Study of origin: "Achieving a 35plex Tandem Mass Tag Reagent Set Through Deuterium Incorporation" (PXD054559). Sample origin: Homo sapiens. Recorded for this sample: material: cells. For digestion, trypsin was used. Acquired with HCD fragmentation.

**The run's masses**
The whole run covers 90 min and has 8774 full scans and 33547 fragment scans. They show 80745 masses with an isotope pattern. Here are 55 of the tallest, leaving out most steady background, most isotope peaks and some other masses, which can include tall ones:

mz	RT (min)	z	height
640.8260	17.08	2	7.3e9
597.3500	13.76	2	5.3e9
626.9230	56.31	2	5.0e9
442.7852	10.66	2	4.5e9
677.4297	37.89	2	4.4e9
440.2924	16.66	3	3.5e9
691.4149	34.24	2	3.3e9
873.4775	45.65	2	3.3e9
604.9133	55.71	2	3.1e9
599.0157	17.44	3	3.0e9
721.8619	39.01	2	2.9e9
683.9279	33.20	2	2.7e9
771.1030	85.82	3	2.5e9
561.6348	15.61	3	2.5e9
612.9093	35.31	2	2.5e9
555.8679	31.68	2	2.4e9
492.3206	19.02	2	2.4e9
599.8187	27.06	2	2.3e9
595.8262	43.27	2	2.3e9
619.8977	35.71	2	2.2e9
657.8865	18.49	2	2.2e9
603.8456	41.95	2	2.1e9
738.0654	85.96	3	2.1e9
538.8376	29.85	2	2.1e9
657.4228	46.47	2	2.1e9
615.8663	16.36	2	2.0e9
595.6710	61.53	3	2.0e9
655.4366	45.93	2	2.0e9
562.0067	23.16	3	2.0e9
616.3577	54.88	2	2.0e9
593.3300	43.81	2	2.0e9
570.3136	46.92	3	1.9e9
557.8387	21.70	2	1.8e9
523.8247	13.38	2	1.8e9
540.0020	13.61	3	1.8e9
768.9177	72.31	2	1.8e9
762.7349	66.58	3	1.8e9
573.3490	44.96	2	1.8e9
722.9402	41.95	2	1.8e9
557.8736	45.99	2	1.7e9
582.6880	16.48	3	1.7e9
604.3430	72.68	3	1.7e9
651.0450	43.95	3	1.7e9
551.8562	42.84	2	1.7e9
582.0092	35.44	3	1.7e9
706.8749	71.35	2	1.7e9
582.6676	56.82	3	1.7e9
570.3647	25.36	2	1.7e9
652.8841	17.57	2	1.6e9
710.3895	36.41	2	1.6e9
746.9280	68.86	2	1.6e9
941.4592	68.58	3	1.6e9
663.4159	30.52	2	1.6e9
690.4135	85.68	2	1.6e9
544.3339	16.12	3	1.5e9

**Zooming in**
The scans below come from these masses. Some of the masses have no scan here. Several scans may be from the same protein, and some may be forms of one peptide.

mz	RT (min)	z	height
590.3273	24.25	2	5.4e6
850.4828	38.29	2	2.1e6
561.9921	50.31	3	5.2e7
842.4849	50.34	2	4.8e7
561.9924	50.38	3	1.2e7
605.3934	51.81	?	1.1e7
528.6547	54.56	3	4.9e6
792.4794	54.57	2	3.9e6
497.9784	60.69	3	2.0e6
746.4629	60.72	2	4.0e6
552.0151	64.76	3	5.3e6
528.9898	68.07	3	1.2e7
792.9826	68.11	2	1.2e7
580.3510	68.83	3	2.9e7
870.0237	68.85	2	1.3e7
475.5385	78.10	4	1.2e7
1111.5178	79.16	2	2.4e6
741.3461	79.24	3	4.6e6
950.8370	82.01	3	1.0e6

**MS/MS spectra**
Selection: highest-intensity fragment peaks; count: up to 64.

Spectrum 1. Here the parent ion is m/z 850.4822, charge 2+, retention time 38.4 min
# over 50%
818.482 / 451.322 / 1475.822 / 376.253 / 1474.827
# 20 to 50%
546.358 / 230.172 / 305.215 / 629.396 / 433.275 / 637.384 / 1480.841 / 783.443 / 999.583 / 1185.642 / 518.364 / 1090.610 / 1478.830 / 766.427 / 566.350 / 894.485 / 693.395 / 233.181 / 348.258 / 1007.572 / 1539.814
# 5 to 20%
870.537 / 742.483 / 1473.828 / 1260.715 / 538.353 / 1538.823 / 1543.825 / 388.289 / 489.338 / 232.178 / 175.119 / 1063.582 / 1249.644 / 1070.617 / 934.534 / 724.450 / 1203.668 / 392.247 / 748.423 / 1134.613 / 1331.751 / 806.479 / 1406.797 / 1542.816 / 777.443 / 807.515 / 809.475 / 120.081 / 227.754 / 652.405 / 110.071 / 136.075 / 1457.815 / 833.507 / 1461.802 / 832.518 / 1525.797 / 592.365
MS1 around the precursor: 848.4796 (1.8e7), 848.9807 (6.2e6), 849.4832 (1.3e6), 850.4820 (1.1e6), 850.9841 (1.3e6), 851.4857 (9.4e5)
What each peak is:
y1 +K(+304.21)	451.322
y2 +D	566.350
y3 +A	637.384
y4 +E	766.427
y5 +Q	894.485
y6 +L	1007.572
b1 +(+304.21)-A	376.253
b2 +G	433.275
b3 +L	546.358
b4 +M(+15.99)	693.395
b5 +L	806.479
b6 +Q	934.534
b7 +E	1063.582
b8 +A	1134.613
b9 +D	1249.644
y4-H2O	748.423
y7-CH4SO	1090.610
y9-CH4SO	1260.715
b4-CH4SO	629.396
b5-CH4SO	742.483
b6-CH4SO	870.537
b7-CH4SO	999.583
b8-CH4SO	1070.617
b9-CH4SO	1185.642
a1	348.258
a3	518.364
p-CH4SO++	818.482
cleaved tag	305.215
Proposed peptide: (+304.21)-AGLM(+15.99)LQEADK(+304.21) (prob. 99%)
Protein: Plastin-1 (PLS1, Q14651)

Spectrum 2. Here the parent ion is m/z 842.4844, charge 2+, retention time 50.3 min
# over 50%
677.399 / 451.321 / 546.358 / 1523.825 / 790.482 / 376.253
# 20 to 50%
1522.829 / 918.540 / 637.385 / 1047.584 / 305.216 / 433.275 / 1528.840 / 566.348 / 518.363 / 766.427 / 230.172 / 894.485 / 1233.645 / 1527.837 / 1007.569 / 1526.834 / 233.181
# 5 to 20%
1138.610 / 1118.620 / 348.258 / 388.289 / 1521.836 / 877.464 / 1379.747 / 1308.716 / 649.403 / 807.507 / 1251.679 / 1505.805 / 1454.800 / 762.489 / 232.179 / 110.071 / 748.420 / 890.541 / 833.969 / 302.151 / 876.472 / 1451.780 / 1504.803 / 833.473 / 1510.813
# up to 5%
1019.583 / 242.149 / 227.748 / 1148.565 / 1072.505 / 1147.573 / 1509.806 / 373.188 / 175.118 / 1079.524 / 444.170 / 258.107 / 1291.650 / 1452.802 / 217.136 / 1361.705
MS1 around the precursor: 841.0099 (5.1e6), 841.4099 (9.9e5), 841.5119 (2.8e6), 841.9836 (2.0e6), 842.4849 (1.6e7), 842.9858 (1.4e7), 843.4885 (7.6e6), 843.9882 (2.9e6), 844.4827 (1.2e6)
Compared with scan 1, the neutral mass is about 16.00 Da lighter. The peaks in common include scan 1's b2, b3, y1, y2, y3, y4, y5 and y6. Shifted by that mass: scan 1's b4 to 677.399, b5 to 790.482, b6 to 918.540, b7 to 1047.584, b8 to 1118.620.
What each peak is:
y1 +K(+304.21)	451.321
y2 +D	566.348
y3 +A	637.385
y4 +E	766.427
y5 +Q	894.485
y6 +L	1007.569
y7 +M	1138.610
y9 +GL	1308.716
b1 +(+304.21)-A	376.253
b2 +G	433.275
b3 +L	546.358
b4 +M	677.399
b5 +L	790.482
b6 +Q	918.540
b7 +E	1047.584
b8 +A	1118.620
b9 +D	1233.645
y4-H2O	748.420
y5-H2O	876.472
y5-NH3	877.464
a1	348.258
a3	518.363
a4	649.403
a5	762.489
a6	890.541
a7	1019.583
p-H2O++	833.473
p-NH3++	833.969
int. LQ	242.149
int. QE	258.107
int. GLM	302.151
int. MLQ	373.188
int. QEAD	444.170
cleaved tag	305.216
Proposed peptide: (+304.21)-AGLMLQEADK(+304.21) (prob. 99%)
Protein: Plastin-1 (PLS1, Q14651)

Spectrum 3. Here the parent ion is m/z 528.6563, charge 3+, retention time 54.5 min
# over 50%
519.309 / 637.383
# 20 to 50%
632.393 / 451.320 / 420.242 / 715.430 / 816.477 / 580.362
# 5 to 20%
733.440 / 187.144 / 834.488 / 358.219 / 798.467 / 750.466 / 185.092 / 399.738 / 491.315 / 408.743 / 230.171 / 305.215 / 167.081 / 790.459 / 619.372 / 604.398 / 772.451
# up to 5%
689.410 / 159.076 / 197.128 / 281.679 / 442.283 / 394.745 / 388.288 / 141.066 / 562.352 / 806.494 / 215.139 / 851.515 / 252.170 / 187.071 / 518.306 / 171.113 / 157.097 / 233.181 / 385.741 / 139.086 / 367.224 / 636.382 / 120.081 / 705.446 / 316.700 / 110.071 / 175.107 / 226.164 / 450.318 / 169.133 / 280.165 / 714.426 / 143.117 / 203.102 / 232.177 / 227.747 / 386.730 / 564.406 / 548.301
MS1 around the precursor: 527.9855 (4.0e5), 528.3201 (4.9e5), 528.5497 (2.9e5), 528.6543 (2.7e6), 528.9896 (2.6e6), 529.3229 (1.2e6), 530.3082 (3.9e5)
What each peak is:
y1 +K(+304.21)	451.320
y1++	226.164
y2 +E	580.362
y3 +G	637.383
y4 +I	750.466
y5 +T	851.515
b1 +(+304.21)-D	420.242
b2 +V	519.309
b3 +L	632.393
b4 +T	733.440
b5 +T	834.488
y2-H2O	562.352
y2-H2O++	281.679
y3-H2O	619.372
y4-NH3++	367.224
b4-H2O	715.430
b5-H2O	816.477
a2	491.315
a3	604.398
a4	705.446
a5	806.494
int. IG-CO	143.117
int. GE-CO	159.076
int. IG	171.113
int. TT-CO	175.107
int. TT-H2O	185.092
int. GE	187.071
int. LT-CO	187.144
int. LT-H2O	197.128
int. TT	203.102
int. LT	215.139
cleaved tag	305.215
Proposed peptide: (+304.21)-DVLTTIGEK(+304.21) (prob. 99%)
Protein: T-complex protein 11-like protein 1 (TCP11L1, Q9NUJ3)

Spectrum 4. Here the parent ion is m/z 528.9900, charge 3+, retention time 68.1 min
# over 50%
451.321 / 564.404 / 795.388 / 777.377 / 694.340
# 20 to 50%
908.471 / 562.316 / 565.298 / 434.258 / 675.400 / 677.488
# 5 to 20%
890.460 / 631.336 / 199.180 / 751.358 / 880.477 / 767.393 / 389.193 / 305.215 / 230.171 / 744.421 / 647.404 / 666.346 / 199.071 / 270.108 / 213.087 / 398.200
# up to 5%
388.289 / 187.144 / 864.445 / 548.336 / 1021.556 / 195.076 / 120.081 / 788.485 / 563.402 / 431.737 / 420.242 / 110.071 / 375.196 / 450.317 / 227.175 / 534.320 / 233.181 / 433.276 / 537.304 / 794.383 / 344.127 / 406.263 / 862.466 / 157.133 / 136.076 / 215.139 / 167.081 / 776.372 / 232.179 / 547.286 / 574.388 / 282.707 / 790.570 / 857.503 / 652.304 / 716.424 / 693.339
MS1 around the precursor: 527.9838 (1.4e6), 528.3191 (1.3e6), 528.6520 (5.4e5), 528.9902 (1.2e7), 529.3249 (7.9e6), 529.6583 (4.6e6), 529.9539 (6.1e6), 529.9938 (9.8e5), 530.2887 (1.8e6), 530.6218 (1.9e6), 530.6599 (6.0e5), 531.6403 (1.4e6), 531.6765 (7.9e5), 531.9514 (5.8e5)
What each peak is:
y1 +K(+304.21)	451.321
y2 +L	564.404
y2++	282.707
y3 +I	677.488
y4 +L	790.570
b1 +(+304.21)-E	434.258
b2 +M	565.298
b3 +E	694.340
b4 +T	795.388
b5 +L	908.471
b6 +I	1021.556
b2-H2O	547.286
b4-H2O	777.377
b5-H2O	890.460
a1	406.263
a2	537.304
a3	666.346
a4	767.393
a5	880.477
int. TL-CO	187.144
int. LI-CO	199.180
int. TL	215.139
int. LI	227.175
cleaved tag	305.215
Proposed peptide: (+304.21)-EMETLILK(+304.21) (prob. 99%)
Protein: G2/mitotic-specific cyclin-B2 (CCNB2, O95067)

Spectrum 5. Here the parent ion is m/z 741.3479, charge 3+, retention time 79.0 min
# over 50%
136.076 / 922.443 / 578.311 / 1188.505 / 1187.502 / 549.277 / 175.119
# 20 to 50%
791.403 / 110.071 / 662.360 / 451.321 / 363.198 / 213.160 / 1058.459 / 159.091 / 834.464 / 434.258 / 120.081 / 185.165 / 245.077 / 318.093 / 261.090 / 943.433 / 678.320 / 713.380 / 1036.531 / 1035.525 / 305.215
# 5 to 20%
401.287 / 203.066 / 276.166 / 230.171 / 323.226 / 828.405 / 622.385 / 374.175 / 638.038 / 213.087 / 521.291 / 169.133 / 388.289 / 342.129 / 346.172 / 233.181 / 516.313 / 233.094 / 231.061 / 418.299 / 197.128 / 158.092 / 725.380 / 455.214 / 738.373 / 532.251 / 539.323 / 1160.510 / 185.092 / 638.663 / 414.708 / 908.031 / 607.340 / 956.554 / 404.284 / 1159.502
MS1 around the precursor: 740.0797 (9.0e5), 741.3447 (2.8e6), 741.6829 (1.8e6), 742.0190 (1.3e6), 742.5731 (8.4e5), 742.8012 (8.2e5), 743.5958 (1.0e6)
What each peak is:
y1 +R	175.119
y2 +T	276.166
y3 +S	363.198
y4 +W	549.277
y5 +L	662.360
y6 +E	791.403
y7 +M	922.443
y8 +I	1035.525
b1 +(+304.21)-E	434.258
b2 +S	521.291
b3 +G	578.311
b5 +YS	828.405
b6 +D	943.433
b7 +D	1058.459
b8 +E	1187.502
y1-NH3	158.092
y3-NH3	346.172
y4-NH3	532.251
a8	1159.502
int. SD	203.066
int. DD	231.061
int. ME-CO	233.094
int. DE	245.077
int. ME	261.090
int. SDD	318.093
int. EIM	374.175
Y immonium	136.076
W immonium	159.091
cleaved tag	305.215
y8 isotope	1036.531
a8 isotope	1160.510
b8 isotope	1188.505
Proposed peptide: (+304.21)-ESGYSDDEIMELWSTR (prob. 99%)
Protein: Pogo transposable element with ZNF domain (POGZ, Q7Z3K3)

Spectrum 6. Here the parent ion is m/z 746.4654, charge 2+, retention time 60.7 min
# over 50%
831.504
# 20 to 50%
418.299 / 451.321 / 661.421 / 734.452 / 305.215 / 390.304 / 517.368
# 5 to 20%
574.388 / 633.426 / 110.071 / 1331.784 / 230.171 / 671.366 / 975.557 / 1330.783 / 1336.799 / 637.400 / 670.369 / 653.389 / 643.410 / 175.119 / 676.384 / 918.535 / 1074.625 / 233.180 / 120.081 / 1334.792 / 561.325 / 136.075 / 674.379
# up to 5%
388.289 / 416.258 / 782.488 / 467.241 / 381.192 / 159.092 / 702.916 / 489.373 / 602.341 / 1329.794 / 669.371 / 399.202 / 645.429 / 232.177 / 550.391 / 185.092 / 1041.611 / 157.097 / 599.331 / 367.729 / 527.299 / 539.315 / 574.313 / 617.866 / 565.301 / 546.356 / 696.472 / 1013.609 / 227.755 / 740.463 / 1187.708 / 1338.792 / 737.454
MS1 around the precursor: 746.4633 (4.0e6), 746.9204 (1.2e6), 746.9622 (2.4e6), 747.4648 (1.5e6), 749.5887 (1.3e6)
What each peak is:
y1 +K(+304.21)	451.321
y2 +W	637.400
y3 +P	734.452
y4 +P	831.504
y4++	416.258
y5 +S	918.535
y6 +G	975.557
y7 +V	1074.625
b1 +(+304.21)-L	418.299
b2 +V	517.368
b3 +G	574.388
b4 +S	661.421
b7 +PPW	1041.611
b4-H2O	643.410
b5-H2O	740.463
a1	390.304
a2	489.373
a4	633.426
a7	1013.609
p-H2O++	737.454
int. VG	157.097
int. SP	185.092
int. PPW	381.192
W immonium	159.092
cleaved tag	305.215
Proposed peptide: (+304.21)-LVGSPPWK(+304.21) (prob. 99%)
Protein: RPA-interacting protein (RPAIN, Q86UA6)

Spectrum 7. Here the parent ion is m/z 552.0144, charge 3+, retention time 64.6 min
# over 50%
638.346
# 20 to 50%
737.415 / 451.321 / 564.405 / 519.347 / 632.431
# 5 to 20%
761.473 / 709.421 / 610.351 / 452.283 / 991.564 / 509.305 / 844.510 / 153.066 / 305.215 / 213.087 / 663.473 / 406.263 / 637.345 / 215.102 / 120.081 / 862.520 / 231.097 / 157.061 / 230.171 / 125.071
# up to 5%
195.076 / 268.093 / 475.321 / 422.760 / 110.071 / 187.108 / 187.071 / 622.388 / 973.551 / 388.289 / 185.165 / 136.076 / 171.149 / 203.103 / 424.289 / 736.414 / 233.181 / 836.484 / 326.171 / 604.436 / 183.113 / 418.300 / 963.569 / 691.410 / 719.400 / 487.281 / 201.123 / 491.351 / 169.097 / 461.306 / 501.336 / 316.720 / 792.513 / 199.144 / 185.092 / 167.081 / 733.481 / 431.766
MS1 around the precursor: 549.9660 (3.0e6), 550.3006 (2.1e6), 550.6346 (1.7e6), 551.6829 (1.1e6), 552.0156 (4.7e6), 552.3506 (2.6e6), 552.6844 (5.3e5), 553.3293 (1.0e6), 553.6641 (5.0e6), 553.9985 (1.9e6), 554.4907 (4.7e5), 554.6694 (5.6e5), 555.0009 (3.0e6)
What each peak is:
y1 +K(+304.21)	451.321
y2 +I	564.405
y3 +V	663.473
y4 +E	792.513
b1 +(+304.21)-T	406.263
b2 +L	519.347
b3 +L	632.431
b4 +E	761.473
b5 +T	862.520
b6 +E	991.564
b2-H2O	501.336
b5-H2O	844.510
b6-H2O	973.551
a2	491.351
a3	604.436
a4	733.481
a6	963.569
cleaved tag	305.215
Proposed peptide: (+304.21)-TLLETEVIK(+304.21) (prob. 99%)
Protein: AP-4 complex subunit sigma-1 (AP4S1, Q9Y587)

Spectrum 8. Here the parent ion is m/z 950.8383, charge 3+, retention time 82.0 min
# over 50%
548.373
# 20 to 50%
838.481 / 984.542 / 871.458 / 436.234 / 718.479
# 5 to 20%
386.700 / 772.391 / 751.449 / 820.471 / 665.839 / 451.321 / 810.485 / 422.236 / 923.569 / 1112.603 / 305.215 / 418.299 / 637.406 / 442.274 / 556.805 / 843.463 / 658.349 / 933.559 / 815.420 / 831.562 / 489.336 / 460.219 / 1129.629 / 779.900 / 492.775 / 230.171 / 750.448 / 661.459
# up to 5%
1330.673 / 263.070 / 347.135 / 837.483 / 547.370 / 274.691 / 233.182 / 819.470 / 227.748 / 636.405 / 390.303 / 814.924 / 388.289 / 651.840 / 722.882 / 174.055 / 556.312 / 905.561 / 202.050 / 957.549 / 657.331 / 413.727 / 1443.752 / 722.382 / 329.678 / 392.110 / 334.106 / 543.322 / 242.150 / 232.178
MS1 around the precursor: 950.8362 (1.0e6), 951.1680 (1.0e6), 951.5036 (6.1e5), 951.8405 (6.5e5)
What each peak is:
y1 +K(+304.21)	451.321
y2 +P	548.373
y2++	274.691
y3 +L	661.459
y4 +G	718.479
y5 +I	831.562
b1 +(+304.21)-H	442.274
b2 +T	543.322
b3 +D	658.349
b3++	329.678
b4 +N	772.391
b4++	386.700
b5 +V	871.458
b5++	436.234
b6 +I	984.542
b6++	492.775
b7 +Q	1112.603
b7++	556.805
b8 +W(+31.99)	1330.673
b8++	665.839
b9 +L	1443.752
b9++	722.382
b11++ +NA	814.924
b8-NH3++	657.331
a5	843.463
int. IQ	242.150
int. M(+15.99)D	263.070
int. AM(+15.99)D	334.106
int. QW(+31.99)	347.135
int. M(+15.99)DE	392.110
int. IQW(+31.99)	460.219
cleaved tag	305.215
b9++ isotope	722.882
b11++ isotope	815.420
Proposed peptide: (+304.21)-HTDNVIQW(+31.99)LNAM(+15.99)DEIGLPK(+304.21) (prob. 90%)
Protein: Ras GTPase-activating-like protein IQGAP1 (IQGAP1, P46940)

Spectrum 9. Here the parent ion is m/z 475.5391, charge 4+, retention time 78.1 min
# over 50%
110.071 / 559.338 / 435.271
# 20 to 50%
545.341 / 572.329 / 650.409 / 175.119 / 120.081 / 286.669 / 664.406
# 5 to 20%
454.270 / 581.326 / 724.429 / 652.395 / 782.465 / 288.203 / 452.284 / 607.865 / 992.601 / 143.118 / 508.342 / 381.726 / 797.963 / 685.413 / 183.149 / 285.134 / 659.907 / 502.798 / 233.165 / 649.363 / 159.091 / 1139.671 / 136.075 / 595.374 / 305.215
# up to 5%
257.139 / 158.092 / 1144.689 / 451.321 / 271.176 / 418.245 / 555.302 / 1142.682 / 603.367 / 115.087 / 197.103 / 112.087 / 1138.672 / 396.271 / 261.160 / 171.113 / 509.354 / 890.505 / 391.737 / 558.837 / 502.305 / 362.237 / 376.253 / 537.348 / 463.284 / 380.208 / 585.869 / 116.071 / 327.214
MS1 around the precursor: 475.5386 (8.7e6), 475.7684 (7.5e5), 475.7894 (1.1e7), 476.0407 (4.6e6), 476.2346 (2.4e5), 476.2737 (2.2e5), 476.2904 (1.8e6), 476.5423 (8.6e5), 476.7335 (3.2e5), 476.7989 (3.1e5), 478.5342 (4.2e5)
What each peak is:
y1 +R	175.119
y2 +L	288.203
y3 +F	435.271
y4 +H	572.329
y4++	286.669
y5 +L	685.413
y6 +P	782.465
y6++	391.737
y8 +PL	992.601
y10++ +GR	603.367
y11++ +L	659.907
y12++ +E	724.429
b1 +(+304.21)-F	452.284
b2 +E	581.326
b5++ +LGR	454.270
b6++ +P	502.798
b7++ +L	559.338
b8++ +P	607.865
b9++ +L	664.406
y1-NH3	158.092
y2-NH3	271.176
y3-NH3	418.245
y4-NH3	555.302
b5-NH3	890.505
b11-NH3++	797.963
int. LG-CO	143.118
int. LG	171.113
int. FL-CO	233.165
int. HF-CO	257.139
int. FL	261.160
int. HF	285.134
int. LGR	327.214
H immonium	110.071
R-NH3 immonium	112.087
F immonium	120.081
cleaved tag	305.215
Proposed peptide: (+304.21)-FELGRPLPLHFLR (prob. 99%)
Protein: G2/mitotic-specific cyclin-B2 (CCNB2, O95067)

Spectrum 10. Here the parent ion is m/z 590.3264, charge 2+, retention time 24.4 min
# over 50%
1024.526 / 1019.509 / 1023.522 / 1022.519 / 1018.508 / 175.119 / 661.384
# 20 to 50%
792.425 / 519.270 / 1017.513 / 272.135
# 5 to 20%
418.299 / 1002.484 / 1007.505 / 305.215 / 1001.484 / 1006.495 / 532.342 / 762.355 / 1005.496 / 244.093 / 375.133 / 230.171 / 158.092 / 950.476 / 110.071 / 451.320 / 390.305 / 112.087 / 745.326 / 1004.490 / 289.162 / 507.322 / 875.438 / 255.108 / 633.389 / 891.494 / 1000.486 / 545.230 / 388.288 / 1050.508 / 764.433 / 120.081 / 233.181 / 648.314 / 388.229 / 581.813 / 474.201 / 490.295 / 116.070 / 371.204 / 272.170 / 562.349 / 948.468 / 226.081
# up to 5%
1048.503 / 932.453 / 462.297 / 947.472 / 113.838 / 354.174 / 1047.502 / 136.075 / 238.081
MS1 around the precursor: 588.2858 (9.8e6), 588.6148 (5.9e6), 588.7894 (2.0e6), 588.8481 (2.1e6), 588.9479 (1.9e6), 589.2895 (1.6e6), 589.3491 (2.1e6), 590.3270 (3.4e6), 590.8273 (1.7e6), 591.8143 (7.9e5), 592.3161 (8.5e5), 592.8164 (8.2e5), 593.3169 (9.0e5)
What each peak is:
y1 +R	175.119
y2 +N	289.162
y3 +V	388.229
y4 +M	519.270
y5 +E	648.314
y6 +N	762.355
b1 +(+304.21)-I	418.299
b2 +N	532.342
b3 +E	661.384
b4 +M	792.425
b5 +V	891.494
y1-NH3	158.092
y2-NH3	272.135
y3-NH3	371.204
y6-NH3	745.326
a1	390.305
a3	633.389
a4	764.433
p-NH3++	581.813
int. NEM	375.133
int. NEMV	474.201
R-NH3 immonium	112.087
cleaved tag	305.215
Proposed peptide: (+304.21)-INEMVNR (prob. 99%)
Protein: N-acetyl-D-glucosamine kinase (NAGK, Q9UJ70)

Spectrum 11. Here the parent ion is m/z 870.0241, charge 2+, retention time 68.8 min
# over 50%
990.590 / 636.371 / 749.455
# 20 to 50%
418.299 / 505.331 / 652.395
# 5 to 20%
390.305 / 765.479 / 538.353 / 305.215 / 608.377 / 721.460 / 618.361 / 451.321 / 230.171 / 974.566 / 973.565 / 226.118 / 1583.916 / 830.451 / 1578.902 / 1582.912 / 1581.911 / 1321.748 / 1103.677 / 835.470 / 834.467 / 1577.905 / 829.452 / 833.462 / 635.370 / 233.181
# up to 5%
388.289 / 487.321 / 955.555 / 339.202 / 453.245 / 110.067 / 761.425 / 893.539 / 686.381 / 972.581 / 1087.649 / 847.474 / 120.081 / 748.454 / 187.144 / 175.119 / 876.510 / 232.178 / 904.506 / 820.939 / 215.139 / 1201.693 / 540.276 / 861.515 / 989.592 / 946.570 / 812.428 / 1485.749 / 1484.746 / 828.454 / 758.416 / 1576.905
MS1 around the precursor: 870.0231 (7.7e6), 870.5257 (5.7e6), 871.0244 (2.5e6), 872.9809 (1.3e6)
What each peak is:
y1 +K(+304.21)	451.321
y2 +S	538.353
y3 +N	652.395
y4 +L	765.479
y5 +Q	893.539
y6 +P	990.590
y7 +I	1103.677
y9 +SM	1321.748
b1 +(+304.21)-I	418.299
b2 +S	505.331
b3 +M	636.371
b4 +I	749.455
b6 +PQ	974.566
b7 +L	1087.649
b8 +N	1201.693
y3-NH3	635.370
y4-NH3	748.454
y5-NH3	876.510
y6-H2O	972.581
y6-NH3	973.565
b2-H2O	487.321
b3-H2O	618.361
a1	390.305
a3	608.377
a4	721.460
a6	946.570
p-NH3++	861.515
int. PQ	226.118
int. IPQ	339.202
int. PQLN	453.245
int. PQLNS	540.276
cleaved tag	305.215
Proposed peptide: (+304.21)-ISMIPQLNSK(+304.21) (prob. 99%)
Protein: G2/mitotic-specific cyclin-B2 (CCNB2, O95067)

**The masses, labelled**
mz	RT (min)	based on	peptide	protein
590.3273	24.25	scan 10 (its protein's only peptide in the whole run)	(+304.21)-INEMVNR	NAGK (rests on one peptide)
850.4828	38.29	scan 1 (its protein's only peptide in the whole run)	(+304.21)-AGLM(+15.99)LQEADK(+304.21)	PLS1 (rests on one peptide)
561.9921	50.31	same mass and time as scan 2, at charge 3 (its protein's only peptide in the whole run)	(+304.21)-AGLMLQEADK(+304.21)	PLS1 (rests on one peptide)
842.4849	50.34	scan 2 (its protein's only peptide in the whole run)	(+304.21)-AGLMLQEADK(+304.21)	PLS1 (rests on one peptide)
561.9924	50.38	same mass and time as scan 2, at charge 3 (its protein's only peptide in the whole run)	(+304.21)-AGLMLQEADK(+304.21)	PLS1 (rests on one peptide)
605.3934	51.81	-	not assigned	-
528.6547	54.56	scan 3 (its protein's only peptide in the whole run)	(+304.21)-DVLTTIGEK(+304.21)	TCP11L1 (rests on one peptide)
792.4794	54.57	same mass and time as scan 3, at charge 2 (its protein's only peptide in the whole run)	(+304.21)-DVLTTIGEK(+304.21)	TCP11L1 (rests on one peptide)
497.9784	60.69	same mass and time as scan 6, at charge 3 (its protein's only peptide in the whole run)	(+304.21)-LVGSPPWK(+304.21)	RPAIN (rests on one peptide)
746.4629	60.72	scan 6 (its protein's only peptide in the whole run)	(+304.21)-LVGSPPWK(+304.21)	RPAIN (rests on one peptide)
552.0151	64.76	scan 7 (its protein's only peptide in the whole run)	(+304.21)-TLLETEVIK(+304.21)	AP4S1 (rests on one peptide)
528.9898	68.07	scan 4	(+304.21)-EMETLILK(+304.21)	CCNB2
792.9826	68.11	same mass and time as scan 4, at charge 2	(+304.21)-EMETLILK(+304.21)	CCNB2
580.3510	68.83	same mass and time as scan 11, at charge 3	(+304.21)-ISMIPQLNSK(+304.21)	CCNB2
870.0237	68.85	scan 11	(+304.21)-ISMIPQLNSK(+304.21)	CCNB2
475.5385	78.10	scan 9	(+304.21)-FELGRPLPLHFLR	CCNB2
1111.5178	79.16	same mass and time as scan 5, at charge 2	(+304.21)-ESGYSDDEIMELWSTR	POGZ
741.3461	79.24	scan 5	(+304.21)-ESGYSDDEIMELWSTR	POGZ
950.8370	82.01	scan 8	(+304.21)-HTDNVIQW(+31.99)LNAM(+15.99)DEIGLPK(+304.21)	IQGAP1

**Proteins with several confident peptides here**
- Scans 4, 9 and 11: 3 peptides of G2/mitotic-specific cyclin-B2 (CCNB2, O95067). These scans cover residues 248-255, 259-271 and 376-385 of its 398 residues.